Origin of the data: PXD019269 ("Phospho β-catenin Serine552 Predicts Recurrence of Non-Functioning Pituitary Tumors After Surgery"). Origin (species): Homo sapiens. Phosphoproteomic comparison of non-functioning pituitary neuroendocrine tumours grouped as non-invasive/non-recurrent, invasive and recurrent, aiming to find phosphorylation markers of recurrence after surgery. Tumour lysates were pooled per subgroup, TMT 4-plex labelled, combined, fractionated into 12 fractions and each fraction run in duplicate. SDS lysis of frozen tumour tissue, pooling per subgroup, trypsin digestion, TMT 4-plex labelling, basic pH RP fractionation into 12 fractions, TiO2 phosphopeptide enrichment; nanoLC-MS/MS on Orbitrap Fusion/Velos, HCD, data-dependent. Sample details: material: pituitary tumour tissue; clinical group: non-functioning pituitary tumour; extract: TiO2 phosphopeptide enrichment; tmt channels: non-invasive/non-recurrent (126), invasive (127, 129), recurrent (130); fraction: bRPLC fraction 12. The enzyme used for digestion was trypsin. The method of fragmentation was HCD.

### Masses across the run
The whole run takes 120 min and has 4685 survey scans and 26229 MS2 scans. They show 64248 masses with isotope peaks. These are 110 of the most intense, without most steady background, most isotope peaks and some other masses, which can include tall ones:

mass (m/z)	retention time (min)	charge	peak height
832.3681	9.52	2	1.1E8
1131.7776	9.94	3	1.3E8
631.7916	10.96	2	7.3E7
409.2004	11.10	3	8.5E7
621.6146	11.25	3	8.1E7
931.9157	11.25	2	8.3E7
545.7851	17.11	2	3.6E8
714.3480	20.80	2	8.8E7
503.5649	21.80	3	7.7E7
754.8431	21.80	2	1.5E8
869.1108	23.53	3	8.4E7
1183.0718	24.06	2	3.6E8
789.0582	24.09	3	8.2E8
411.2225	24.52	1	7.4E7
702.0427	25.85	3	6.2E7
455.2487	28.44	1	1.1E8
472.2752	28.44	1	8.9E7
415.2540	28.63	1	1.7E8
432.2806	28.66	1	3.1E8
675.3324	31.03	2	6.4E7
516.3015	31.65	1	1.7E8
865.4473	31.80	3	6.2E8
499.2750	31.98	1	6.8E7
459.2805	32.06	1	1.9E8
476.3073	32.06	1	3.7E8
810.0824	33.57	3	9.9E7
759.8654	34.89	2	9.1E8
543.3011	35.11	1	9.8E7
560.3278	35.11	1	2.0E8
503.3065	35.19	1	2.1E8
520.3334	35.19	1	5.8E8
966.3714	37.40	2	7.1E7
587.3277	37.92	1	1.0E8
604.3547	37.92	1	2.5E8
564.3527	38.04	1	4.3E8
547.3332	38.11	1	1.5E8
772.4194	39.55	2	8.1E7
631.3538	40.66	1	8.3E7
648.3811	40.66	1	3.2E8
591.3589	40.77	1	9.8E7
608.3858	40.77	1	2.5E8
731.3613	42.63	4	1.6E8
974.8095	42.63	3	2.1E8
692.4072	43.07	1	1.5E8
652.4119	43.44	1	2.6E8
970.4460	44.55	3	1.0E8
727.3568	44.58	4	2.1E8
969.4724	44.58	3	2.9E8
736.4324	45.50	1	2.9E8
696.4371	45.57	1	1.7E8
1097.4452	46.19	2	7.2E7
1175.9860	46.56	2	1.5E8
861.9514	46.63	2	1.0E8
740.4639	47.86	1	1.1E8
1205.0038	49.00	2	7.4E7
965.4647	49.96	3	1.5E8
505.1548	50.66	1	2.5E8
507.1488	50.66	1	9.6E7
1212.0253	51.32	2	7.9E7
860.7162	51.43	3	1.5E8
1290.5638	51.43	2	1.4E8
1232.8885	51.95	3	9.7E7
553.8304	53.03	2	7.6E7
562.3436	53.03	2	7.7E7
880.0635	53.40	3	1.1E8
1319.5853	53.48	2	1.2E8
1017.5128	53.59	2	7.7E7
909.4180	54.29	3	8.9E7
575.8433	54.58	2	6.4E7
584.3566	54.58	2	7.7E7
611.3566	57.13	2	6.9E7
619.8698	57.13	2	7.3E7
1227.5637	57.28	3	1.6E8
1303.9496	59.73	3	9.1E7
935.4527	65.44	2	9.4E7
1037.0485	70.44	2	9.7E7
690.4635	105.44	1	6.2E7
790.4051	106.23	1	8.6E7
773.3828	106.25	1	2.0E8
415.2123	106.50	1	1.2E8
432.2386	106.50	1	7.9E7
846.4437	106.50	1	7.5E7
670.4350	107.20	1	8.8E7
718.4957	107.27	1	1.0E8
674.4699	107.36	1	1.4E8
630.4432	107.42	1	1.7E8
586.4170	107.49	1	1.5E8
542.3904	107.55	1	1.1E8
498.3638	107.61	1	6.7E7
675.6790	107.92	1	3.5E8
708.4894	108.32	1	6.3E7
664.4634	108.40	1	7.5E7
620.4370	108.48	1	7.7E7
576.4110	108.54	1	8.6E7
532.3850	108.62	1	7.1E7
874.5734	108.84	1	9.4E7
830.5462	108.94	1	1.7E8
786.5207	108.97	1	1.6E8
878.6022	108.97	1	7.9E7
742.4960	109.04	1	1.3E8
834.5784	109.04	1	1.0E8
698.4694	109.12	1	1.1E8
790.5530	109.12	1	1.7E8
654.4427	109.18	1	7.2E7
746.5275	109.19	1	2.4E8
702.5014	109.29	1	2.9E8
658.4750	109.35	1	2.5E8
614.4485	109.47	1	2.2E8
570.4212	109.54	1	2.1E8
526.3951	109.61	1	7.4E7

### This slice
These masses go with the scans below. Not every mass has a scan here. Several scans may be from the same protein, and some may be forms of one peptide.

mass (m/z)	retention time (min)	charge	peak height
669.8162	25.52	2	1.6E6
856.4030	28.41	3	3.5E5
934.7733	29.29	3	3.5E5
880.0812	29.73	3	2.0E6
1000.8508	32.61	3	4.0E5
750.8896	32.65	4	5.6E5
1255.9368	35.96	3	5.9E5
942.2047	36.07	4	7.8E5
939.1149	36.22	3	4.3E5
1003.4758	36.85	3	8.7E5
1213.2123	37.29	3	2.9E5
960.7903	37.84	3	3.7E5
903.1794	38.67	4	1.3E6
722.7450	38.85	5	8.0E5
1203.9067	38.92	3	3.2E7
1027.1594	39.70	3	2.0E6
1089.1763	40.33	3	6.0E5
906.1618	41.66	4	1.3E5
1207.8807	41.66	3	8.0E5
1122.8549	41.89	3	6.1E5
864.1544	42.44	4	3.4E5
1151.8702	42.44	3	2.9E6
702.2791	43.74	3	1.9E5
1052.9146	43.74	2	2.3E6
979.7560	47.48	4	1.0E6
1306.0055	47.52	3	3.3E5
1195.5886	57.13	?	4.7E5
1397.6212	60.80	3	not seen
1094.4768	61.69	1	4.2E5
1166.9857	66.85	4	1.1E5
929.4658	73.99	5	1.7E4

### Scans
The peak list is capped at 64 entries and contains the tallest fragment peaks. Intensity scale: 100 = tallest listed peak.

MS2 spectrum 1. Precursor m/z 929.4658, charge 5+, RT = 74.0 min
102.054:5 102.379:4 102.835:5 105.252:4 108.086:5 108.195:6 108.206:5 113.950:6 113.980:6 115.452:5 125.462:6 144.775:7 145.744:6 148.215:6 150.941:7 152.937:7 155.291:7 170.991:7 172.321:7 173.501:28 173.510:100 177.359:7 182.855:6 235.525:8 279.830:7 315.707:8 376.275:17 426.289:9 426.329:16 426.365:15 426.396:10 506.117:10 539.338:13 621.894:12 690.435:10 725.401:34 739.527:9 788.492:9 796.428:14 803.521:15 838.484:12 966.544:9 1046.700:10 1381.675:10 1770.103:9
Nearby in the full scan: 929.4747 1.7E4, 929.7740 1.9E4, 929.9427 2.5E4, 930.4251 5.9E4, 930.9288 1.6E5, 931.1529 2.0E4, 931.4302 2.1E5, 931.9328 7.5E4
Annotation: none
Likeliest peptide: not identified

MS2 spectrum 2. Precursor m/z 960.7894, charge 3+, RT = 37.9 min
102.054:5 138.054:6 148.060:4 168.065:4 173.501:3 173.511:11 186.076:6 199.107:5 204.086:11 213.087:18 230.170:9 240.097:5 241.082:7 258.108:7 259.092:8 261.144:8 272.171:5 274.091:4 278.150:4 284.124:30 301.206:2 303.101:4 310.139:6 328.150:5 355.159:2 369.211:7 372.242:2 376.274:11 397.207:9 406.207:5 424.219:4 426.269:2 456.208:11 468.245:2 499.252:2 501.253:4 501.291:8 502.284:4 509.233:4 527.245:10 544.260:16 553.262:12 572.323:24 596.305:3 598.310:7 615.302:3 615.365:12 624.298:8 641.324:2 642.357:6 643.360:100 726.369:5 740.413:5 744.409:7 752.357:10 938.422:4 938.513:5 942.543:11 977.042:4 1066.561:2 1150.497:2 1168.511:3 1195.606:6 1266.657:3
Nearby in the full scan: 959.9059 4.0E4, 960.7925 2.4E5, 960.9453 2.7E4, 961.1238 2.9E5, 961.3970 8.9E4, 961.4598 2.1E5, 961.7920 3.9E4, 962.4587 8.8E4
Annotation: {"148.060": "y1 +E", "261.144": "y2 +L", "544.260": "y5 +PDA", "615.302": "y6 +A", "301.206": "b1 +[TMT6plex]-A", "372.242": "b2 +A", "501.291": "b3 +E", "572.323": "b4 +A", "643.360": "b5 +A", "740.413": "b6 +P", "938.513": "b8 +PT", "1066.561": "b9 +Q", "1195.606": "b10 +E", "1266.657": "b11 +A", "615.365": "a5", "284.124": "APD internal", "310.139": "TEP-H2O internal", "328.150": "TEP internal", "355.159": "APDA internal", "397.207": "PDAL internal", "424.219": "PPTQ internal", "456.208": "PTQE internal", "527.245": "PTQEA internal", "553.262": "PPTQE internal", "624.298": "PPTQEA internal", "102.054": "imm E", "230.170": "whole tag"}
Likeliest peptide: [TMT6plex]-AAEAAPPTQEAQGETEPTEQAPDALE
Posterior probability: 0.99

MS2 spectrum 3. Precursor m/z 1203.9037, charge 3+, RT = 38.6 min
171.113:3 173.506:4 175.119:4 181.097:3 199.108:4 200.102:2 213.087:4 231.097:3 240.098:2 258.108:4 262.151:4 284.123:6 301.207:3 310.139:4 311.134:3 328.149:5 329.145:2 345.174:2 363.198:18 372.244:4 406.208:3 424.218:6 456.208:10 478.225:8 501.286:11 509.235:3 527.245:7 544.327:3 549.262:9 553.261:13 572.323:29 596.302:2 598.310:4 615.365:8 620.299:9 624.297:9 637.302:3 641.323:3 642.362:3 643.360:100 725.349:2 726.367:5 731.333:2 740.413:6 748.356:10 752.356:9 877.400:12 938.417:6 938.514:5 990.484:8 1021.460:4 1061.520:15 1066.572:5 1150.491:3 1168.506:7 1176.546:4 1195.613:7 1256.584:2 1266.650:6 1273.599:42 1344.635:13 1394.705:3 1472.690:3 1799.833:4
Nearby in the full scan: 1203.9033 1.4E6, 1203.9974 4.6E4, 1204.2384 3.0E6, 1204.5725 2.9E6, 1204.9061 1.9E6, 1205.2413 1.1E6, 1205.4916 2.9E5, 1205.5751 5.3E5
Against scan 2, the neutral mass is about 729.34 Da heavier. The peaks in common include scan 2's b3, b4, b5, b6, b8, b9, b10 and b11. Shifted by that mass: scan 2's y1 to 877.400 (y8 here), y2 to 990.484 (y9 here), y5 to 1273.599 (y12 here), y6 to 1344.635 (y13 here).
Annotation: {"175.119": "y1 +R", "262.151": "y2 +S", "363.198": "y3 +T", "478.225": "y4 +D", "549.262": "y5 +A", "620.299": "y6 +A", "748.356": "y7 +Q", "877.400": "y8 +E", "990.484": "y9 +L", "1061.520": "y10 +A", "1176.546": "y11 +D", "1273.599": "y12 +P", "637.302": "y12++", "1344.635": "y13 +A", "1472.690": "y14 +Q", "1799.833": "y17 +PTE", "301.207": "b1 +[TMT6plex]-A", "372.244": "b2 +A", "501.286": "b3 +E", "572.323": "b4 +A", "643.360": "b5 +A", "740.413": "b6 +P", "938.514": "b8 +PT", "1066.572": "b9 +Q", "1195.613": "b10 +E", "1266.650": "b11 +A", "1394.705": "b12 +Q", "731.333": "y7-NH3", "1256.584": "y12-NH3", "544.327": "a4", "615.365": "a5", "171.113": "PT-CO internal", "181.097": "PT-H2O internal", "199.108": "PT internal", "200.102": "AQ internal", "213.087": "PD internal", "231.097": "ET internal", "240.098": "QE-H2O internal", "258.108": "QE internal", "284.123": "APD internal", "310.139": "TEP-H2O internal", "311.134": "QEA-H2O internal", "328.149": "TEP internal", "329.145": "QEA internal", "424.218": "PPTQ internal", "456.208": "PTQE internal", "527.245": "PTQEA internal", "553.261": "PPTQE internal", "624.297": "PPTQEA internal"}
Likeliest peptide: [TMT6plex]-AAEAAPPTQEAQGETEPTEQAPDALEQAADTSR
Posterior probability: 0.99

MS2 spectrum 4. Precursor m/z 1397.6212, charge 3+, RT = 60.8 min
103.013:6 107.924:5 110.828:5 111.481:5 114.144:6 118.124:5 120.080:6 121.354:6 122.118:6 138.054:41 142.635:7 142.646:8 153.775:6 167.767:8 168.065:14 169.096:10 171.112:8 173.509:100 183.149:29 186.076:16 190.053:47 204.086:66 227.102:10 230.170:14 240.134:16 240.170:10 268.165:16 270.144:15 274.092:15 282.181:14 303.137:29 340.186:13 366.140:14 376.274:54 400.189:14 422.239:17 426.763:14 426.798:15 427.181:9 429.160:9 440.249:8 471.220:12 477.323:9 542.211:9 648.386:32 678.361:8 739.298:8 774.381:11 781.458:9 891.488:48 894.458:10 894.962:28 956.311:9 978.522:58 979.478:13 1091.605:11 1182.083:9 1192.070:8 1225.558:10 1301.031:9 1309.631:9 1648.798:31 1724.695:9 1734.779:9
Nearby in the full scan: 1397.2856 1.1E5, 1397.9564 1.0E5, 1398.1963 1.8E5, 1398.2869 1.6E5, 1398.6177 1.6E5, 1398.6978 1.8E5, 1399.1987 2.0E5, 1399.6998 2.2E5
Annotation: none
Likeliest peptide: unknown

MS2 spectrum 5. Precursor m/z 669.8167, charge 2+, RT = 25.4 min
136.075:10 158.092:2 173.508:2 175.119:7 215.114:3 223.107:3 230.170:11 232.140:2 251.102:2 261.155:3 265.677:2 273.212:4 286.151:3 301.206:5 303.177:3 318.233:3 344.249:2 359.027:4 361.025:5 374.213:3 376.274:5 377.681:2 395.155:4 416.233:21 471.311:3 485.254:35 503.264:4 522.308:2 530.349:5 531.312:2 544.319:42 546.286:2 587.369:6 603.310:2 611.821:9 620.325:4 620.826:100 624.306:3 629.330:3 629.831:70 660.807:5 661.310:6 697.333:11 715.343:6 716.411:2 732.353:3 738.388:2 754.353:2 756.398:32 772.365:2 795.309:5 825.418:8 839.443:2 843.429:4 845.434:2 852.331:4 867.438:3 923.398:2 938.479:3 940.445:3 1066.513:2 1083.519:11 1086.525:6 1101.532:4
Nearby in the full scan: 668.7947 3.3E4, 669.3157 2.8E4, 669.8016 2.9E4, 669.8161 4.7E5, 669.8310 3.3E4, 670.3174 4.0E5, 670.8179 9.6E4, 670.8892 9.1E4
Annotation: {"175.119": "y1 +R", "232.140": "y2 +G", "303.177": "y3 +A", "374.213": "y4 +A", "544.319": "y6 +GL", "756.398": "y8 +PD", "923.398": "y9 +S[Phospho]", "301.206": "b1 +[TMT6plex]-A", "416.233": "b2 +D", "795.309": "b5 +S[Phospho]PD", "852.331": "b6 +G", "158.092": "y1-NH3", "215.114": "y2-NH3", "286.151": "y3-NH3", "738.388": "y8-H2O", "825.418": "y9-H3PO4", "940.445": "y10-H3PO4", "485.254": "b3-H3PO4", "697.333": "b5-H3PO4", "754.353": "b6-H3PO4", "867.438": "b7-H3PO4", "938.479": "b8-H3PO4", "273.212": "a1", "620.826": "parent-H3PO4++", "660.807": "parent-H2O++", "230.170": "whole tag", "661.310": "parent-H2O++ M+1"}
Likeliest peptide: [TMT6plex]-ADS[Phospho]PDGLAAGR
Posterior probability: 0.99

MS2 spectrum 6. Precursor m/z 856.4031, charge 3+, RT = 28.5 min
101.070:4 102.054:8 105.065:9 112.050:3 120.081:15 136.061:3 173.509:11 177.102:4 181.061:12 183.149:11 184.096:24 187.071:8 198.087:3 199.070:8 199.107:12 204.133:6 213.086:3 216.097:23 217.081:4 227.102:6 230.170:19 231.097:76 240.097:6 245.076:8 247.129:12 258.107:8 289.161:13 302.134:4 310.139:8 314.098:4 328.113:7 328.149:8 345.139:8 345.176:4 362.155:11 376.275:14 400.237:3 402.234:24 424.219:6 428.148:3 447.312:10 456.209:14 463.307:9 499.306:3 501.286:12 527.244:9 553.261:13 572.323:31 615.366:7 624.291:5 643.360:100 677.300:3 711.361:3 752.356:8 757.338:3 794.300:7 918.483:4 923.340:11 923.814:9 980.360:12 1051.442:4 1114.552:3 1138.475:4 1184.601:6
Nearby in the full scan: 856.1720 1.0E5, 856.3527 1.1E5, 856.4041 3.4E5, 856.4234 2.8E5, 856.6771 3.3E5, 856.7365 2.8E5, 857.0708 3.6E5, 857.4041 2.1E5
Relative to scan 2, this peptide measures about 313.16 Da lighter. Shared peaks include scan 2's b3, b4 and b5. Shifted by that mass: that scan's y5 to 231.097 (y2 here), y6 to 302.134 (y3 here).
Annotation: {"231.097": "y2 +PD", "302.134": "y3 +A", "757.338": "y7", "501.286": "b3 +[TMT6plex]-AAE", "572.323": "b4 +A", "643.360": "b5 +A", "213.086": "y2-H2O", "615.366": "a5", "310.139": "TEP-H2O internal", "328.149": "TEP internal", "424.219": "PPTQ internal", "456.209": "PTQE internal", "527.244": "PTQEA internal", "553.261": "PPTQE internal", "101.070": "imm Q", "102.054": "imm E", "230.170": "whole tag"}
Likeliest peptide: [TMT6plex]-AAEAAPPTQEAQGETEPTEQAPD
Posterior probability: 0.90

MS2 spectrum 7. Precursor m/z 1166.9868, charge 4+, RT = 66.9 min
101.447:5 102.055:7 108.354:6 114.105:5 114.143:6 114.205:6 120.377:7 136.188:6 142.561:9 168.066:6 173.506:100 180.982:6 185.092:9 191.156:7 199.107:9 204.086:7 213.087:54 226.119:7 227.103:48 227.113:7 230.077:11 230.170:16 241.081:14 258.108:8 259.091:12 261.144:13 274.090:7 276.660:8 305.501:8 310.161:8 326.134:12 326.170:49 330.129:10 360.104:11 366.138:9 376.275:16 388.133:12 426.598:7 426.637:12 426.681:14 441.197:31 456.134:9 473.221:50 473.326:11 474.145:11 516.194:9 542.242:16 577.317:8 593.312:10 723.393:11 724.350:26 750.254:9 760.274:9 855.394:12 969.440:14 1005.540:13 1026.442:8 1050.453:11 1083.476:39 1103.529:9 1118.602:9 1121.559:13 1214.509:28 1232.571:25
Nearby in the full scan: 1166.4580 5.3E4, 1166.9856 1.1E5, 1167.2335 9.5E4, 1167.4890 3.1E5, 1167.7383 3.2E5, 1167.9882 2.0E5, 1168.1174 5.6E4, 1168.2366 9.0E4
Annotation: {"261.144": "y2 +LE", "473.221": "y4 +PD", "593.312": "b3 +[TMT6plex]-FSE", "724.350": "b4 +M", "855.394": "b5 +M", "969.440": "b6 +N", "1083.476": "b7 +N", "1214.509": "b8 +M", "102.055": "imm E", "230.170": "whole tag"}
Likeliest peptide: [TMT6plex]-FSEMMNNMGGDEDVDLPEVDGADDDSQDSDDEK[TMT6plex]MPDLE
Posterior probability: 0.60

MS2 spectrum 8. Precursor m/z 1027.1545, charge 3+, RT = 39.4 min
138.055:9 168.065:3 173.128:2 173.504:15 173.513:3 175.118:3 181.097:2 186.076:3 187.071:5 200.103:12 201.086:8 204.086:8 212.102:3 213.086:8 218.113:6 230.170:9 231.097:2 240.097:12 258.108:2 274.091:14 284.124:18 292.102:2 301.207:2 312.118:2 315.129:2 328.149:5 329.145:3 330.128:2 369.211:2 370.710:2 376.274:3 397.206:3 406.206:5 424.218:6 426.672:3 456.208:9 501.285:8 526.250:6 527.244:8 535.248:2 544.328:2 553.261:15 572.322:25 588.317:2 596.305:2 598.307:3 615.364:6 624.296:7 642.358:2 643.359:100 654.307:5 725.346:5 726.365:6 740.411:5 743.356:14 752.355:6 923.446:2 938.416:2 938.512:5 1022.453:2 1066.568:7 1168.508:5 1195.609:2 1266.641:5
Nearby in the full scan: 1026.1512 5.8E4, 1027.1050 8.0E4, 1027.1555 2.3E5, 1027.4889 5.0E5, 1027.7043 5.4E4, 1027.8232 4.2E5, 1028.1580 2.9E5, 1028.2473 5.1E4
Compared with scan 2, the neutral mass is about 199.10 Da heavier. Recurring here: that scan's b3, b4, b5, b6, b8, b9, b10 and b11. Shifted by that mass: scan 2's y5 to 743.356 (y7 here).
Annotation: {"218.113": "y2 +QA", "743.356": "y7", "301.207": "b1 +[TMT6plex]-A", "501.285": "b3 +AE", "572.322": "b4 +A", "643.359": "b5 +A", "740.411": "b6 +P", "938.512": "b8 +PT", "1066.568": "b9 +Q", "1195.609": "b10 +E", "1266.641": "b11 +A", "200.103": "y2-H2O", "201.086": "y2-NH3", "329.145": "y3-H2O", "330.128": "y3-NH3", "725.346": "y7-H2O", "544.328": "a4", "615.364": "a5", "187.071": "GE internal", "213.086": "PD internal", "231.097": "ET internal", "240.097": "QE-H2O internal", "258.108": "QE internal", "284.124": "APD internal", "315.129": "QGE internal", "328.149": "TEP internal", "397.206": "PDAL internal", "424.218": "PPTQ internal", "456.208": "PTQE internal", "526.250": "PDALE internal", "527.244": "PTQEA internal", "553.261": "PPTQE internal", "624.296": "PPTQEA internal", "654.307": "PDALEQ internal", "230.170": "whole tag"}
Likeliest peptide: [TMT6plex]-AAEAAPPTQEAQGETEPTEQAPDALEQA
Posterior probability: 0.90

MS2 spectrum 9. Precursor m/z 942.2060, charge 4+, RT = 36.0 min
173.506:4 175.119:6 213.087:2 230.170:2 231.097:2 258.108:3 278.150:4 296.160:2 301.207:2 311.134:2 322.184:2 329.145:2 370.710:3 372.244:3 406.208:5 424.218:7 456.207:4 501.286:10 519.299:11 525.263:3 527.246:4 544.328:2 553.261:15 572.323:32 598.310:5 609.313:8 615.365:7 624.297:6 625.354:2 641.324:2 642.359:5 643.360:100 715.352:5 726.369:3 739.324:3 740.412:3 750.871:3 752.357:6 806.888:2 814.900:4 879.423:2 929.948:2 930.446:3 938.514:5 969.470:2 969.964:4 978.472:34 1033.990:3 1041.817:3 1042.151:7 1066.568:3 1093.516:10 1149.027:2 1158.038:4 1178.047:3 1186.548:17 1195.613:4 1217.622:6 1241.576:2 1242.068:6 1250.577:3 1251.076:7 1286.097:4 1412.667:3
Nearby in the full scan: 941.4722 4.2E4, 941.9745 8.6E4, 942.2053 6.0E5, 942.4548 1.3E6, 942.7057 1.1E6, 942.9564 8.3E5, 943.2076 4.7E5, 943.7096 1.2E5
Against scan 3, this peptide measures about 156.11 Da heavier. The peaks in common include that scan's b3, b4, b5, b6, b8, b9, b10 and y1. Shifted by that mass, divided by the ion's charge: scan 3's y3 to 519.299 (y4 here), y10 to 1217.622 (y11 here), y12++ to 715.352 (y13++ here).
Annotation: {"175.119": "y1 +R", "519.299": "y4 +TSR", "1217.622": "y11", "609.313": "y11++", "715.352": "y13++ +PD", "750.871": "y14++ +A", "814.900": "y15++ +Q", "879.423": "y16++ +E", "929.948": "y17++ +T", "978.472": "y18++ +P", "1093.516": "y20++ +TE", "1158.038": "y21++ +E", "1186.548": "y22++ +G", "1250.577": "y23++ +Q", "1286.097": "y24++ +A", "1041.817": "y29+++", "301.207": "b1 +[TMT6plex]-A", "372.244": "b2 +A", "501.286": "b3 +E", "572.323": "b4 +A", "643.360": "b5 +A", "740.412": "b6 +P", "938.514": "b8 +PT", "1066.568": "b9 +Q", "1195.613": "b10 +E", "1412.667": "y13-NH3", "969.470": "y18-H2O++", "969.964": "y18-NH3++", "1033.990": "y19-H2O++", "1149.027": "y21-H2O++", "1241.576": "y23-H2O++", "1242.068": "y23-NH3++", "625.354": "b5-H2O", "544.328": "a4", "615.365": "a5", "213.087": "PD internal", "231.097": "ET internal", "258.108": "QE internal", "278.150": "PPT-H2O internal", "296.160": "PPT internal", "311.134": "QEA-H2O internal", "329.145": "QEA internal", "424.218": "PPTQ internal", "456.207": "PTQE internal", "527.246": "PTQEA internal", "553.261": "PPTQE internal", "624.297": "PPTQEA internal", "230.170": "whole tag", "930.446": "y17++ M+1", "1042.151": "y29+++ M+1", "1251.076": "y23++ M+1"}
Likeliest peptide: [TMT6plex]-AAEAAPPTQEAQGETEPTEQAPDALEQAADTSRR
Posterior probability: 0.99

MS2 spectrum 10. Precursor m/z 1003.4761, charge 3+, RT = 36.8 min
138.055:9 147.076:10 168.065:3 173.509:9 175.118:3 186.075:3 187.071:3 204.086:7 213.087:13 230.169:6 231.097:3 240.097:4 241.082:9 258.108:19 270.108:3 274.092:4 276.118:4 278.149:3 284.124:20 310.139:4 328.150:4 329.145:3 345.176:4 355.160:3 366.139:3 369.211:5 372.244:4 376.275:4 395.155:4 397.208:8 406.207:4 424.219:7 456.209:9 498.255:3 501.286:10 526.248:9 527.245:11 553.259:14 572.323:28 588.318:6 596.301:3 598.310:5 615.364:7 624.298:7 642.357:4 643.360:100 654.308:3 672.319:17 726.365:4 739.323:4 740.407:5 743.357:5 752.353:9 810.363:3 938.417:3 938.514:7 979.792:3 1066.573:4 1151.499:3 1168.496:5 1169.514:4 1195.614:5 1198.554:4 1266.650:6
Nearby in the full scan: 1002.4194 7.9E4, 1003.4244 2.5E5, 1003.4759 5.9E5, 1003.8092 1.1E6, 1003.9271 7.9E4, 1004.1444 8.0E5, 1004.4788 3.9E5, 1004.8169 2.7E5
Compared with scan 8, this peptide measures about 71.04 Da lighter. Shared peaks include that scan's b3, b4, b5, b6, b8, b9, b10 and b11. Moved by the same mass: that scan's y2 to 147.076 (y1 here), y7 to 672.319 (y6 here).
Annotation: {"147.076": "y1 +Q", "276.118": "y2 +E", "672.319": "y6", "743.357": "y7 +A", "1198.554": "y11", "372.244": "b2 +[TMT6plex]-AA", "501.286": "b3 +E", "572.323": "b4 +A", "643.360": "b5 +A", "740.407": "b6 +P", "938.514": "b8 +PT", "1066.573": "b9 +Q", "1195.614": "b10 +E", "1266.650": "b11 +A", "258.108": "y2-H2O", "654.308": "y6-H2O", "615.364": "a5", "187.071": "GE internal", "213.087": "PD internal", "231.097": "ET internal", "284.124": "APD internal", "310.139": "TEP-H2O internal", "328.150": "TEP internal", "329.145": "QEA internal", "355.160": "APDA internal", "397.208": "PDAL internal", "424.219": "PPTQ internal", "456.209": "PTQE internal", "526.248": "PDALE internal", "527.245": "PTQEA internal", "553.259": "PPTQE internal", "624.298": "PPTQEA internal", "230.169": "whole tag"}
Likeliest peptide: [TMT6plex]-AAEAAPPTQEAQGETEPTEQAPDALEQ
Posterior probability: 0.99

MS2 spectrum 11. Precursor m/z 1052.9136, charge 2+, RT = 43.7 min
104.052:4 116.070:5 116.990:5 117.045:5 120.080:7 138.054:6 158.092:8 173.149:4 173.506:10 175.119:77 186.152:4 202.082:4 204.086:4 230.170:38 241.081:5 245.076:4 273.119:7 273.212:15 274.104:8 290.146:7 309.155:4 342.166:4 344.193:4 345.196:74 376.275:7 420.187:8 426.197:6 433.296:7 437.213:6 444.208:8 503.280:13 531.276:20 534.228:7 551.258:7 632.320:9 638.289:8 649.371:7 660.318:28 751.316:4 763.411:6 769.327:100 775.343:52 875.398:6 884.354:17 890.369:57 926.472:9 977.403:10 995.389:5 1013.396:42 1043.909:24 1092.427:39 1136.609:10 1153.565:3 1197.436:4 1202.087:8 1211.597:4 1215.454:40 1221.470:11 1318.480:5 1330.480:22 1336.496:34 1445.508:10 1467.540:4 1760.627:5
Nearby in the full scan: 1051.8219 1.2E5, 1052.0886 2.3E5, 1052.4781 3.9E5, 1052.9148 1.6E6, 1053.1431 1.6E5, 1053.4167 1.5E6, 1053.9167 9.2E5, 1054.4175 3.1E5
Annotation: {"175.119": "y1 +R", "290.146": "y2 +D", "437.213": "y3 +F", "551.258": "y4 +N", "638.289": "y5 +S", "769.327": "y6 +M", "884.354": "y7 +D", "1013.396": "y8 +E", "1215.454": "y10 +SD", "1330.480": "y11 +D", "1445.508": "y12 +D", "1760.627": "y14 +WE", "345.196": "b1 +[TMT6plex]-D", "531.276": "b2 +W", "660.318": "b3 +E", "775.343": "b4 +D", "890.369": "b5 +D", "977.403": "b6 +S", "1092.427": "b7 +D", "1221.470": "b8 +E", "1336.496": "b9 +D", "1467.540": "b10 +M", "158.092": "y1-NH3", "273.119": "y2-NH3", "420.187": "y3-NH3", "534.228": "y4-NH3", "751.316": "y6-H2O", "995.389": "y8-H2O", "1197.436": "y10-H2O", "1318.480": "b9-H2O", "503.280": "a2", "632.320": "a3", "1043.909": "parent-H2O++", "202.082": "SN internal", "245.076": "ED internal", "104.052": "imm M", "120.080": "imm F", "230.170": "whole tag"}
Likeliest peptide: [TMT6plex]-DWEDDSDEDMSNFDR
Posterior probability: 0.99

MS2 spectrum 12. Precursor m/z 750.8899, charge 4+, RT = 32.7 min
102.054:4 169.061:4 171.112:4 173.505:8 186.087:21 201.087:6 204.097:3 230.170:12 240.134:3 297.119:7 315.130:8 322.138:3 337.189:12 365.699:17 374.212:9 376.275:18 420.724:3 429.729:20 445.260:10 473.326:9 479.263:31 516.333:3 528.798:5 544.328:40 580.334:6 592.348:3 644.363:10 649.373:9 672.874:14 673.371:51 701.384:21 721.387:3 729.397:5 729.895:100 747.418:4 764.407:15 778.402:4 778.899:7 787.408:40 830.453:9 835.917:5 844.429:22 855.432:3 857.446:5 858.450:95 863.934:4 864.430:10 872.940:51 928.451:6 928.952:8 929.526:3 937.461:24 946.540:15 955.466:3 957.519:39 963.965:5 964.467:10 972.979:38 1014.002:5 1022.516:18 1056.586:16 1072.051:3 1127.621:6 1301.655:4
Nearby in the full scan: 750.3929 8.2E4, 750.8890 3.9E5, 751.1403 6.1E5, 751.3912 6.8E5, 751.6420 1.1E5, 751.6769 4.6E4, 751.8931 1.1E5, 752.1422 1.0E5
Annotation: {"376.275": "y1 +K[TMT6plex]", "592.348": "y3 +SE", "649.373": "y4 +G", "946.540": "y7 +PSL", "580.334": "y9++ +GR", "644.363": "y11++ +GA", "672.874": "y12++ +G", "701.384": "y13++ +G", "729.895": "y14++ +G", "787.408": "y15++ +D", "844.429": "y16++ +N", "872.940": "y17++ +G", "937.461": "y18++ +E", "972.979": "y19++ +A", "1022.516": "y20++ +V", "1072.051": "y21++ +V", "445.260": "b3 +[TMT6plex]-ASG", "544.328": "b4 +V", "673.371": "b5 +E", "858.450": "b7 +GQ", "957.519": "b8 +V", "1056.586": "b9 +V", "1127.621": "b10 +A", "721.387": "y14-NH3++", "778.402": "y15-H2O++", "778.899": "y15-NH3++", "835.917": "y16-NH3++", "863.934": "y17-H2O++", "864.430": "y17-NH3++", "928.451": "y18-H2O++", "928.952": "y18-NH3++", "964.467": "y19-NH3++", "1014.002": "y20-NH3++", "516.333": "a4", "830.453": "a7", "929.526": "a8", "171.112": "VA internal", "186.087": "GQ internal", "201.087": "AE internal", "297.119": "EGQ-H2O internal", "315.130": "EGQ internal", "102.054": "imm E", "230.170": "whole tag"}
Likeliest peptide: [TMT6plex]-ASGVEGQVVAEGNDGGGGAGRPSLGSEK[TMT6plex]
Posterior probability: 0.99

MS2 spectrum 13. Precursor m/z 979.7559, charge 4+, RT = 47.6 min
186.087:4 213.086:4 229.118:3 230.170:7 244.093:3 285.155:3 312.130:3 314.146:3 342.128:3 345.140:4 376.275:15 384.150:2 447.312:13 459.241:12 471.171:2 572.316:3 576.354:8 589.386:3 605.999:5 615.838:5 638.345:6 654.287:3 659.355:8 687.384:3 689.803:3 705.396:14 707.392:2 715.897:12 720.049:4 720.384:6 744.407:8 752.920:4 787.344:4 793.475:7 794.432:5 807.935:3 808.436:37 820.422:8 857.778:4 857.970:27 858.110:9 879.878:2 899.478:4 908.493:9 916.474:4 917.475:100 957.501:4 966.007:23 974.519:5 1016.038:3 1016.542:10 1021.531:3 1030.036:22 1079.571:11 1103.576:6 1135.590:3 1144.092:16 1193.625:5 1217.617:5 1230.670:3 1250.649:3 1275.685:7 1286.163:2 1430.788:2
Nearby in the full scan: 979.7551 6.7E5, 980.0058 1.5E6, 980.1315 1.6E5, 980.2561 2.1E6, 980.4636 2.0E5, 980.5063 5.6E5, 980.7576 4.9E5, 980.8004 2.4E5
Annotation: {"376.275": "y1 +K[TMT6plex]", "447.312": "y2 +A", "576.354": "y3 +E", "705.396": "y4 +E", "820.422": "y5 +D", "917.475": "y6 +P", "459.241": "y6++", "1016.542": "y7 +V", "1103.576": "y8 +S", "1217.617": "y9 +N", "1230.670": "b6", "615.838": "b6++", "659.355": "b7++ +S", "1430.788": "b8 +L", "715.897": "b8++", "744.407": "b9++ +G", "808.436": "b10++ +Q", "857.970": "b11++ +V", "908.493": "b12++ +T", "966.007": "b13++ +D", "1030.036": "b14++ +Q", "1079.571": "b15++ +V", "1144.092": "b16++ +E", "1193.625": "b17++ +V", "1250.649": "b18++ +N", "1286.163": "b19++ +A", "687.384": "y4-H2O", "957.501": "b13-NH3++", "1021.531": "b14-NH3++", "186.087": "GQ internal", "213.086": "PD internal", "229.118": "VE internal", "244.093": "DQ internal", "285.155": "GQV internal", "314.146": "NAQ internal", "342.128": "PDE internal", "345.140": "TDQ internal", "471.171": "PDEE internal", "230.170": "whole tag"}
Likeliest peptide: [TMT6plex]-QK[TMT6plex]QEEESLGQVTDQVEVNAQNSVPDEEAK[TMT6plex]
Posterior probability: 0.99

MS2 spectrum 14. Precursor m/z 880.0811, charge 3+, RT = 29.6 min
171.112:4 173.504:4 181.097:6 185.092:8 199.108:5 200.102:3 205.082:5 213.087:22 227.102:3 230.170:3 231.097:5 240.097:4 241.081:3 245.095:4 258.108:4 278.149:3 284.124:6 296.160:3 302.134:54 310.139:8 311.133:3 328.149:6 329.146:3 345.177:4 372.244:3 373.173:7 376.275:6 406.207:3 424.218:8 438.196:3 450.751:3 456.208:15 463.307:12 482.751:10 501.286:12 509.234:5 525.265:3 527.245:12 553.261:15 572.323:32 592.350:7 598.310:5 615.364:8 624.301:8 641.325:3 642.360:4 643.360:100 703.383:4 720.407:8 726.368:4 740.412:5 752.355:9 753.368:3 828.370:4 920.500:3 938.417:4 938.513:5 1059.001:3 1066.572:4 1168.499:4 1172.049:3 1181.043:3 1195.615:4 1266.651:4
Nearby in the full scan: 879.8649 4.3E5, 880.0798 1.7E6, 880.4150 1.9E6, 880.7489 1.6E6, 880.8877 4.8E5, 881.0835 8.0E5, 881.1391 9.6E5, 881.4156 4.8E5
Compared with scan 6, the neutral mass is about 71.03 Da heavier. Shared peaks include scan 6's b3, b4 and b5. Moved by the same mass: that scan's y2 to 302.134 (y3 here), y3 to 373.173 (y4 here), y7 to 828.370 (y8 here).
Annotation: {"205.082": "y2 +DA", "302.134": "y3 +P", "373.173": "y4 +A", "828.370": "y8", "372.244": "b2 +[TMT6plex]-AA", "501.286": "b3 +E", "572.323": "b4 +A", "643.360": "b5 +A", "740.412": "b6 +P", "938.513": "b8 +PT", "1066.572": "b9 +Q", "1195.615": "b10 +E", "1266.651": "b11 +A", "284.124": "y3-H2O", "920.500": "b8-H2O", "615.364": "a5", "171.112": "PT-CO internal", "181.097": "PT-H2O internal", "185.092": "PD-CO internal", "199.108": "PT internal", "200.102": "AQ internal", "213.087": "PD internal", "227.102": "EP internal", "231.097": "ET internal", "240.097": "QE-H2O internal", "258.108": "QE internal", "278.149": "PPT-H2O internal", "296.160": "PPT internal", "310.139": "TEP-H2O internal", "311.133": "QEA-H2O internal", "328.149": "TEP internal", "329.146": "QEA internal", "424.218": "PPTQ internal", "456.208": "PTQE internal", "527.245": "PTQEA internal", "553.261": "PPTQE internal", "624.301": "PPTQEA internal", "230.170": "whole tag"}
Likeliest peptide: [TMT6plex]-AAEAAPPTQEAQGETEPTEQAPDA
Posterior probability: 0.99

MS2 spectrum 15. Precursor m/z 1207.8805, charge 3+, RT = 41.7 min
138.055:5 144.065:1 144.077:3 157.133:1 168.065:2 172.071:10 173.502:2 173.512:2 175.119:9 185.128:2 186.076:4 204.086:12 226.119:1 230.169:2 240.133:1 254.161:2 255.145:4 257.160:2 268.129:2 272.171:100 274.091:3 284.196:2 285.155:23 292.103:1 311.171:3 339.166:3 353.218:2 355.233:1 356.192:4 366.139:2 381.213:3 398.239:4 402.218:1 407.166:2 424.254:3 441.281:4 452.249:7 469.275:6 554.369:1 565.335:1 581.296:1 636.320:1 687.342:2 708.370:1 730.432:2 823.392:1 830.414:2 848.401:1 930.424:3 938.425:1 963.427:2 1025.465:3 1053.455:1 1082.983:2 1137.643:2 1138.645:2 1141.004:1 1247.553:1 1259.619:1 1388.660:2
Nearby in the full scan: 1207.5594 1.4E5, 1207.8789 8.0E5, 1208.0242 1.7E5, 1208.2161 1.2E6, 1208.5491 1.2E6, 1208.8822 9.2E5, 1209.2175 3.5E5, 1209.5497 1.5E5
Annotation: {"175.119": "y1 +R", "272.171": "y2 +P", "687.342": "y6", "930.424": "y8 +NE", "830.414": "y12++", "1025.465": "y16++", "1082.983": "y17++ +D", "1247.553": "y20++ +VDD", "172.071": "b2 +NG", "285.155": "b3 +I", "398.239": "b4 +L", "469.275": "b5 +A", "254.161": "y2-H2O", "255.145": "y2-NH3", "268.129": "b3-NH3", "381.213": "b4-NH3", "452.249": "b5-NH3", "565.335": "b6-NH3", "144.077": "a2", "257.160": "a3", "441.281": "a5", "157.133": "LA-CO internal", "185.128": "LA internal", "284.196": "GIL internal", "355.233": "GILA internal", "230.169": "whole tag"}
Likeliest peptide: NGILAIEGTGSDVDDDMSGDEK[TMT6plex]QDNESNVDPR
Posterior probability: 0.90

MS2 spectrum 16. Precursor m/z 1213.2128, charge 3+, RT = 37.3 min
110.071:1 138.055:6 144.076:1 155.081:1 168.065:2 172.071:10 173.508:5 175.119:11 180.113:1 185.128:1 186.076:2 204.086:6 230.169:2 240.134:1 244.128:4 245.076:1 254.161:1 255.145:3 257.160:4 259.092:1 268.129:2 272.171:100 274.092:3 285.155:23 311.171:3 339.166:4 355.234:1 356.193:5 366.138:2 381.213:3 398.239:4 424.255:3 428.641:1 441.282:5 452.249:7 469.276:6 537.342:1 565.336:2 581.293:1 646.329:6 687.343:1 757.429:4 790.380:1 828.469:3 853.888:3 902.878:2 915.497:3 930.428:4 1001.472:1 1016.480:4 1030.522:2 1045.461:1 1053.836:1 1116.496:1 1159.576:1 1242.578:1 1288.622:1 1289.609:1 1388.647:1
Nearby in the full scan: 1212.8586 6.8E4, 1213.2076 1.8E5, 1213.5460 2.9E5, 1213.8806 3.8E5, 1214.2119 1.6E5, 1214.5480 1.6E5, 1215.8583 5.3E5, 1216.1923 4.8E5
Relative to scan 15, this peptide measures about 16.00 Da heavier. Shared peaks include that scan's b2, b3, b4, b5, y1, y2, y6 and y8.
Annotation: {"175.119": "y1 +R", "272.171": "y2 +P", "687.343": "y6", "930.428": "y8 +NE", "1045.461": "y9 +D", "172.071": "b2 +NG", "285.155": "b3 +I", "398.239": "b4 +L", "469.276": "b5 +A", "254.161": "y2-H2O", "255.145": "y2-NH3", "268.129": "b3-NH3", "381.213": "b4-NH3", "452.249": "b5-NH3", "565.336": "b6-NH3", "144.076": "a2", "257.160": "a3", "441.282": "a5", "185.128": "LA internal", "245.076": "DE internal", "355.234": "GILA internal", "230.169": "whole tag"}
Likeliest peptide: NGILAIEGTGSDVDDDM[Oxidation]SGDEK[TMT6plex]QDNESNVDPR
Posterior probability: 0.90

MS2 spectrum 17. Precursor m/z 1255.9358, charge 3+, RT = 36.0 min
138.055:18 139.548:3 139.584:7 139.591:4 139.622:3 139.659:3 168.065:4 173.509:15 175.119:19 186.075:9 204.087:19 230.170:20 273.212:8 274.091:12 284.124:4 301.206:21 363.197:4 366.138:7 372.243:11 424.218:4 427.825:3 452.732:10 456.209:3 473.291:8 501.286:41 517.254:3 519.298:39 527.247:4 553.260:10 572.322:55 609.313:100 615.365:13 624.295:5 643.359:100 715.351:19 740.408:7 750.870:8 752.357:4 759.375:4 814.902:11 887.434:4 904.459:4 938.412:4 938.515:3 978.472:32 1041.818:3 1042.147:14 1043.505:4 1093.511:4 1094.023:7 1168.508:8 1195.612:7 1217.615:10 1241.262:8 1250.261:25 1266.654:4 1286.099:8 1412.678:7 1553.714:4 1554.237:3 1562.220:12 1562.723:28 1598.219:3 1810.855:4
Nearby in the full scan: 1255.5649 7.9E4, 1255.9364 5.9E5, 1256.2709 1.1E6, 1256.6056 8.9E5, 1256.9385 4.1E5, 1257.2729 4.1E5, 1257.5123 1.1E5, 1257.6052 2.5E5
Same neutral mass as scan 9, in a different charge state and at about the same time. Recurring here: scan 9's y11, y11++, y13++, y14++, y15++, y18++, y20++ and y24++.
Annotation: {"175.119": "y1 +R", "519.298": "y4 +TSR", "904.459": "y8", "452.732": "y8++", "517.254": "y9++ +E", "1217.615": "y11 +AL", "609.313": "y11++", "715.351": "y13++ +PD", "750.870": "y14++ +A", "814.902": "y15++ +Q", "978.472": "y18++ +PTE", "1093.511": "y20++ +TE", "1286.099": "y24++", "1562.220": "y29++", "301.206": "b1 +[TMT6plex]-A", "372.243": "b2 +A", "501.286": "b3 +E", "572.322": "b4 +A", "643.359": "b5 +A", "740.408": "b6 +P", "938.515": "b8 +PT", "1195.612": "b10 +QE", "1266.654": "b11 +A", "1810.855": "b16", "759.375": "y7-NH3", "887.434": "y8-NH3", "1412.678": "y13-NH3", "1553.714": "y29-NH3++", "273.212": "a1", "473.291": "a3", "615.365": "a5", "1250.261": "parent-NH3+++", "284.124": "APD internal", "424.218": "PPTQ internal", "456.209": "PTQE internal", "527.247": "PTQEA internal", "553.260": "PPTQE internal", "624.295": "PPTQEA internal", "230.170": "whole tag", "1562.723": "y29++ M+1"}
Likeliest peptide: [TMT6plex]-AAEAAPPTQEAQGETEPTEQAPDALEQAADTSRR
Posterior probability: 0.99

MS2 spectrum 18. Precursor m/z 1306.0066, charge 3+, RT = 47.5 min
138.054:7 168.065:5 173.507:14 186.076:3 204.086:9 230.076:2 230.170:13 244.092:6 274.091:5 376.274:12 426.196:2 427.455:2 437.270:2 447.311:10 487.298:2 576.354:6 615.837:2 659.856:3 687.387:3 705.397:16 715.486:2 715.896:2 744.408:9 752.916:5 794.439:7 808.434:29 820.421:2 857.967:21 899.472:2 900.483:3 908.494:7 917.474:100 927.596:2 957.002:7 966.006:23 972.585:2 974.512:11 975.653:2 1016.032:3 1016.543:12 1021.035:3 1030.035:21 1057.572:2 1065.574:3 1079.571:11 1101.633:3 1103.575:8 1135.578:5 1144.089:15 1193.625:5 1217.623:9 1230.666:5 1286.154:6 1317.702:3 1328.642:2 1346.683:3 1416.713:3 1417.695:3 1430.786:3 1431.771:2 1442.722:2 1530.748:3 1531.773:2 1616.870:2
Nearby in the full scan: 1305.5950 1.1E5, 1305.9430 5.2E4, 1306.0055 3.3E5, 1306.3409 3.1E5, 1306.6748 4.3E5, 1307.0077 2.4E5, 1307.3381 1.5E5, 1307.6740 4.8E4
The same neutral mass as scan 13, at another charge and at about the same time. Shared peaks include that scan's y2, y3, y4, y5, y6, y7, y8 and y9.
Annotation: {"376.274": "y1 +K[TMT6plex]", "447.311": "y2 +A", "576.354": "y3 +E", "705.397": "y4 +E", "820.421": "y5 +D", "917.474": "y6 +P", "1016.543": "y7 +V", "1103.575": "y8 +S", "1217.623": "y9 +N", "1416.713": "y11 +AQ", "1530.748": "y12 +N", "715.486": "b2 +[TMT6plex]-QK[TMT6plex]", "972.585": "b4 +QE", "1101.633": "b5 +E", "1230.666": "b6 +E", "615.837": "b6++", "1317.702": "b7 +S", "1430.786": "b8 +L", "715.896": "b8++", "744.408": "b9++ +G", "808.434": "b10++ +Q", "857.967": "b11++ +V", "908.494": "b12++ +T", "966.006": "b13++ +D", "1030.035": "b14++ +Q", "1079.571": "b15++ +V", "1144.089": "b16++ +E", "1193.625": "b17++ +V", "1286.154": "b19++ +NA", "687.387": "y4-H2O", "899.472": "y6-H2O", "1328.642": "y10-NH3", "957.002": "b13-H2O++", "1021.035": "b14-H2O++", "1135.578": "b16-NH3++", "244.092": "DQ internal", "230.170": "whole tag"}
Likeliest peptide: [TMT6plex]-QK[TMT6plex]QEEESLGQVTDQVEVNAQNSVPDEEAK[TMT6plex]
Posterior probability: 0.99

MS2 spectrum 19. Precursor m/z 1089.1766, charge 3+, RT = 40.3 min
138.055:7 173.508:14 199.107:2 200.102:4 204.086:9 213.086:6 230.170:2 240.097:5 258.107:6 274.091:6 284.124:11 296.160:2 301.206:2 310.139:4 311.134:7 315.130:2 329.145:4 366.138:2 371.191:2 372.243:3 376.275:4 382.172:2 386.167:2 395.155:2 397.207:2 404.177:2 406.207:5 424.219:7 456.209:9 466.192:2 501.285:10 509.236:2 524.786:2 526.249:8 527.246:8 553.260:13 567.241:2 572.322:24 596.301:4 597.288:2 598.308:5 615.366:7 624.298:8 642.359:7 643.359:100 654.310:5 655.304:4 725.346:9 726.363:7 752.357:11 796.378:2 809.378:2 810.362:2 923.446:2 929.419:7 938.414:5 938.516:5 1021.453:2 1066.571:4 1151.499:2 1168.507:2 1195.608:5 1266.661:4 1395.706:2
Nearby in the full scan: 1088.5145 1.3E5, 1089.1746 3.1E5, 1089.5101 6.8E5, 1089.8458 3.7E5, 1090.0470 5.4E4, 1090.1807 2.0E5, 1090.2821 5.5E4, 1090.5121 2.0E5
Compared with scan 8, this peptide measures about 186.07 Da heavier. Recurring here: that scan's b1, b3, b4, b5, b8, b9, b10 and b11. Moved by the same mass: scan 8's y2 to 404.177 (y4 here), y7 to 929.419 (y9 here).
Annotation: {"404.177": "y4", "929.419": "y9", "301.206": "b1 +[TMT6plex]-A", "372.243": "b2 +A", "501.285": "b3 +E", "572.322": "b4 +A", "643.359": "b5 +A", "938.516": "b8 +PPT", "1066.571": "b9 +Q", "1195.608": "b10 +E", "1266.661": "b11 +A", "258.107": "y3-H2O", "386.167": "y4-H2O", "615.366": "a5", "199.107": "PT internal", "200.102": "AQ internal", "213.086": "PD internal", "284.124": "APD internal", "296.160": "PPT internal", "311.134": "QEA-H2O internal", "315.130": "QGE internal", "329.145": "QEA internal", "371.191": "LEQ internal", "397.207": "PDAL internal", "424.219": "PPTQ internal", "456.209": "PTQE internal", "526.249": "PDALE internal", "527.246": "PTQEA internal", "553.260": "PPTQE internal", "624.298": "PPTQEA internal", "654.310": "PDALEQ internal", "655.304": "PTQEAQ internal", "230.170": "whole tag"}
Likeliest peptide: [TMT6plex]-AAEAAPPTQEAQGETEPTEQAPDALEQAAD
Posterior probability: 0.90

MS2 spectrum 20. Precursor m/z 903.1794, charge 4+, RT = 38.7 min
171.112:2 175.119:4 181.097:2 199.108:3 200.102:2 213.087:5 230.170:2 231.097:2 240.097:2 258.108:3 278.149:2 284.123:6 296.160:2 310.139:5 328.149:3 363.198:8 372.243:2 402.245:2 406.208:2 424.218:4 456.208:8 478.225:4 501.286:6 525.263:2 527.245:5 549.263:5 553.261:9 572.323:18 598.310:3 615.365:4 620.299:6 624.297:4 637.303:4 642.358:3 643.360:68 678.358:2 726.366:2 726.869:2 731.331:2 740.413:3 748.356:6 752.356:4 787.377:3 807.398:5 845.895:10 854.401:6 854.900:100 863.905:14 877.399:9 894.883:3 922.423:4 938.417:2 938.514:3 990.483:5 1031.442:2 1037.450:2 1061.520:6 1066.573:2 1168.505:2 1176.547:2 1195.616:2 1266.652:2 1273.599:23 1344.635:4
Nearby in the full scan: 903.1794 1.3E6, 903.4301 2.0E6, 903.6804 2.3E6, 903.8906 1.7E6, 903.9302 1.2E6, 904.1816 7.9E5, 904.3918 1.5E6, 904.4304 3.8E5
The same neutral mass as scan 3, in a different charge state and at about the same time. Recurring here: that scan's y7, y8, y9, y10, y11, y12, y12++ and y13.
Annotation: {"175.119": "y1 +R", "363.198": "y3 +TS", "478.225": "y4 +D", "549.263": "y5 +A", "620.299": "y6 +A", "748.356": "y7 +Q", "877.399": "y8 +E", "990.483": "y9 +L", "1061.520": "y10 +A", "1176.547": "y11 +D", "1273.599": "y12 +P", "637.303": "y12++", "1344.635": "y13 +A", "372.243": "b2 +[TMT6plex]-AA", "501.286": "b3 +E", "572.323": "b4 +A", "643.360": "b5 +A", "740.413": "b6 +P", "938.514": "b8 +PT", "1066.573": "b9 +Q", "1195.616": "b10 +E", "1266.652": "b11 +A", "731.331": "y7-NH3", "615.365": "a5", "171.112": "PT-CO internal", "181.097": "PT-H2O internal", "199.108": "PT internal", "200.102": "AQ internal", "213.087": "PD internal", "231.097": "ET internal", "240.097": "QE-H2O internal", "258.108": "QE internal", "278.149": "PPT-H2O internal", "284.123": "APD internal", "296.160": "PPT internal", "310.139": "TEP-H2O internal", "328.149": "TEP internal", "424.218": "PPTQ internal", "456.208": "PTQE internal", "527.245": "PTQEA internal", "553.261": "PPTQE internal", "624.297": "PPTQEA internal", "230.170": "whole tag"}
Likeliest peptide: [TMT6plex]-AAEAAPPTQEAQGETEPTEQAPDALEQAADTSR
Posterior probability: 0.99

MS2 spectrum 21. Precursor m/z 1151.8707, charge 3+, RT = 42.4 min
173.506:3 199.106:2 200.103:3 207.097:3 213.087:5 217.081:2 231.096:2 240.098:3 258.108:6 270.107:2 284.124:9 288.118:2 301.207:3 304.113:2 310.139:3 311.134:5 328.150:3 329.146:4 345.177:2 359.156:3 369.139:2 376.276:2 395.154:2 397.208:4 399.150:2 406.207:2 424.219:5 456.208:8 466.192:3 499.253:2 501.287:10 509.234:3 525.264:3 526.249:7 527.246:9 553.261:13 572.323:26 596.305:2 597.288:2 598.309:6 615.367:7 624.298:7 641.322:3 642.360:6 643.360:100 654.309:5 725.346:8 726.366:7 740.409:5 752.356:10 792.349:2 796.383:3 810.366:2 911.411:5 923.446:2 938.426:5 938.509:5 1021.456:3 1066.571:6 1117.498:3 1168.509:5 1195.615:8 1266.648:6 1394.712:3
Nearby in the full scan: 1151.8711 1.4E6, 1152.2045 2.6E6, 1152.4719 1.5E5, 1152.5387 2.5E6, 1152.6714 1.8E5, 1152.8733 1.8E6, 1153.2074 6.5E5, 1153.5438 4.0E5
Relative to scan 20, this peptide measures about 156.10 Da lighter. Shared peaks include that scan's b3, b4, b5, b6, b8, b9, b10 and b11. Moved by the same mass: that scan's y3 to 207.097 (y2 here), y12 to 1117.498 (y11 here).
Annotation: {"207.097": "y2 +TS", "1117.498": "y11", "301.207": "b1 +[TMT6plex]-A", "501.287": "b3 +AE", "572.323": "b4 +A", "643.360": "b5 +A", "740.409": "b6 +P", "938.509": "b8 +PT", "1066.571": "b9 +Q", "1195.615": "b10 +E", "1266.648": "b11 +A", "1394.712": "b12 +Q", "304.113": "y3-H2O", "615.367": "a5", "199.106": "PT internal", "200.103": "AQ internal", "213.087": "PD internal", "217.081": "DT internal", "231.096": "ET internal", "240.098": "QE-H2O internal", "258.108": "QE internal", "270.107": "GET-H2O internal", "284.124": "APD internal", "288.118": "GET internal", "310.139": "TEP-H2O internal", "311.134": "QEA-H2O internal", "328.150": "TEP internal", "329.146": "QEA internal", "359.156": "TQE internal", "397.208": "PDAL internal", "424.219": "PPTQ internal", "456.208": "PTQE internal", "526.249": "PDALE internal", "527.246": "PTQEA internal", "553.261": "PPTQE internal", "624.298": "PPTQEA internal", "654.309": "PDALEQ internal"}
Likeliest peptide: [TMT6plex]-AAEAAPPTQEAQGETEPTEQAPDALEQAADTS
Posterior probability: 0.90

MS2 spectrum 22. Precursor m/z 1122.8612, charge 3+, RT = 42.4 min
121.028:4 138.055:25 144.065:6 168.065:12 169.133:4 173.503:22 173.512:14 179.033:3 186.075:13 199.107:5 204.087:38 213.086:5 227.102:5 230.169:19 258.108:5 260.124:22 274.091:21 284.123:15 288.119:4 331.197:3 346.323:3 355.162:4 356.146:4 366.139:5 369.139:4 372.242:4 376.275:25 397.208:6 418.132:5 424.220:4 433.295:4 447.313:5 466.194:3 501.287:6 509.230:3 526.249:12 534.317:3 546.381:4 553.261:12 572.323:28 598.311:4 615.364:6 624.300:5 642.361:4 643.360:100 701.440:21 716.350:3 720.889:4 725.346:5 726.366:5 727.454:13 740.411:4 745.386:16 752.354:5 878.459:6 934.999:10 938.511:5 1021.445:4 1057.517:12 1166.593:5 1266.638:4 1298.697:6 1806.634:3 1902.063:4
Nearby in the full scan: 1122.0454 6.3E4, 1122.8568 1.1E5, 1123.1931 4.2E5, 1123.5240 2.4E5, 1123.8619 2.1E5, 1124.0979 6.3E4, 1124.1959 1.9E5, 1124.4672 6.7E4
Relative to scan 21, this peptide measures about 87.03 Da lighter. The peaks in common include that scan's b3, b4, b5, b6, b8 and b11.
Annotation: {"372.242": "b2 +[TMT6plex]-AA", "501.287": "b3 +E", "572.323": "b4 +A", "643.360": "b5 +A", "740.411": "b6 +P", "938.511": "b8 +PT", "1266.638": "b11 +QEA", "288.119": "y3-H2O", "615.364": "a5", "258.108": "AAD internal", "284.123": "APD internal", "355.162": "APDA internal", "397.208": "PDAL internal", "424.220": "PPTQ internal", "526.249": "PDALE internal", "553.261": "PPTQE internal", "624.300": "PPTQEA internal", "230.169": "whole tag"}
Likeliest peptide: [TMT6plex]-AAEAAPPTQEAQGETEPTEQAPDALEQAADT
Posterior probability: 0.60

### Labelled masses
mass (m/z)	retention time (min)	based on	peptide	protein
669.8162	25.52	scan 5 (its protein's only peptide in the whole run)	[TMT6plex]-ADS[Phospho]PDGLAAGR	KANK3 (rests on one peptide)
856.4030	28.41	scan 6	[TMT6plex]-AAEAAPPTQEAQGETEPTEQAPD	CCAR2
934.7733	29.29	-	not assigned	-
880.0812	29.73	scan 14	[TMT6plex]-AAEAAPPTQEAQGETEPTEQAPDA	CCAR2
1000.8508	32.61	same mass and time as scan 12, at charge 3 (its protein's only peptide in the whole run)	[TMT6plex]-ASGVEGQVVAEGNDGGGGAGRPSLGSEK[TMT6plex]	CCDC80 (rests on one peptide)
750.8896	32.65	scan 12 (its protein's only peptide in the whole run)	[TMT6plex]-ASGVEGQVVAEGNDGGGGAGRPSLGSEK[TMT6plex]	CCDC80 (rests on one peptide)
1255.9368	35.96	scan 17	[TMT6plex]-AAEAAPPTQEAQGETEPTEQAPDALEQAADTSRR	CCAR2
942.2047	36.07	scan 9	[TMT6plex]-AAEAAPPTQEAQGETEPTEQAPDALEQAADTSRR	CCAR2
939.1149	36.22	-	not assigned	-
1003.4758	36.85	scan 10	[TMT6plex]-AAEAAPPTQEAQGETEPTEQAPDALEQ	CCAR2
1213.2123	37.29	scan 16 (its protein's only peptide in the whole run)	NGILAIEGTGSDVDDDM[Oxidation]SGDEK[TMT6plex]QDNESNVDPR	USP9X (rests on one peptide)
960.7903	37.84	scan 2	[TMT6plex]-AAEAAPPTQEAQGETEPTEQAPDALE	CCAR2
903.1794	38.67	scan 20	[TMT6plex]-AAEAAPPTQEAQGETEPTEQAPDALEQAADTSR	CCAR2
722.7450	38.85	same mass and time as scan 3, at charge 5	[TMT6plex]-AAEAAPPTQEAQGETEPTEQAPDALEQAADTSR	CCAR2
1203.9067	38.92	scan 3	[TMT6plex]-AAEAAPPTQEAQGETEPTEQAPDALEQAADTSR	CCAR2
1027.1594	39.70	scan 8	[TMT6plex]-AAEAAPPTQEAQGETEPTEQAPDALEQA	CCAR2
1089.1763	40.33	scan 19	[TMT6plex]-AAEAAPPTQEAQGETEPTEQAPDALEQAAD	CCAR2
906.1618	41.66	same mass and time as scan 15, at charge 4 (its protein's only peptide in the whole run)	NGILAIEGTGSDVDDDMSGDEK[TMT6plex]QDNESNVDPR	USP9X (rests on one peptide)
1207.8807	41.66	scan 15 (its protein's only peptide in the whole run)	NGILAIEGTGSDVDDDMSGDEK[TMT6plex]QDNESNVDPR	USP9X (rests on one peptide)
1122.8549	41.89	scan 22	[TMT6plex]-AAEAAPPTQEAQGETEPTEQAPDALEQAADT (uncertain)	CCAR2, if the peptide is right
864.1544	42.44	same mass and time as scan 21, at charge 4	[TMT6plex]-AAEAAPPTQEAQGETEPTEQAPDALEQAADTS	CCAR2
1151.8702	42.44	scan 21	[TMT6plex]-AAEAAPPTQEAQGETEPTEQAPDALEQAADTS	CCAR2
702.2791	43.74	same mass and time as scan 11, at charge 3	[TMT6plex]-DWEDDSDEDMSNFDR	PTGES3
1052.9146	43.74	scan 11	[TMT6plex]-DWEDDSDEDMSNFDR	PTGES3
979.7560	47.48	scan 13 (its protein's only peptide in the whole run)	[TMT6plex]-QK[TMT6plex]QEEESLGQVTDQVEVNAQNSVPDEEAK[TMT6plex]	CALD1 (rests on one peptide)
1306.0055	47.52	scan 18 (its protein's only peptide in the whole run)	[TMT6plex]-QK[TMT6plex]QEEESLGQVTDQVEVNAQNSVPDEEAK[TMT6plex]	CALD1 (rests on one peptide)
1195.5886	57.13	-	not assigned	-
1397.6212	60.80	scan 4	not assigned	-
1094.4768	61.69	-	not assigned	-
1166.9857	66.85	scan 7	[TMT6plex]-FSEMMNNMGGDEDVDLPEVDGADDDSQDSDDEK[TMT6plex]MPDLE (uncertain)	PTGES3, if the peptide is right
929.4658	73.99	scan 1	not assigned	-

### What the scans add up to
- Scans 2, 3, 6, 8, 9, 10, 14, 17, 19, 20 and 21: 9 peptides of Cell cycle and apoptosis regulator protein 2 (CCAR2, Q8N163). These scans cover residues 447-480 of its 923 residues. Scan 22 may belong here too.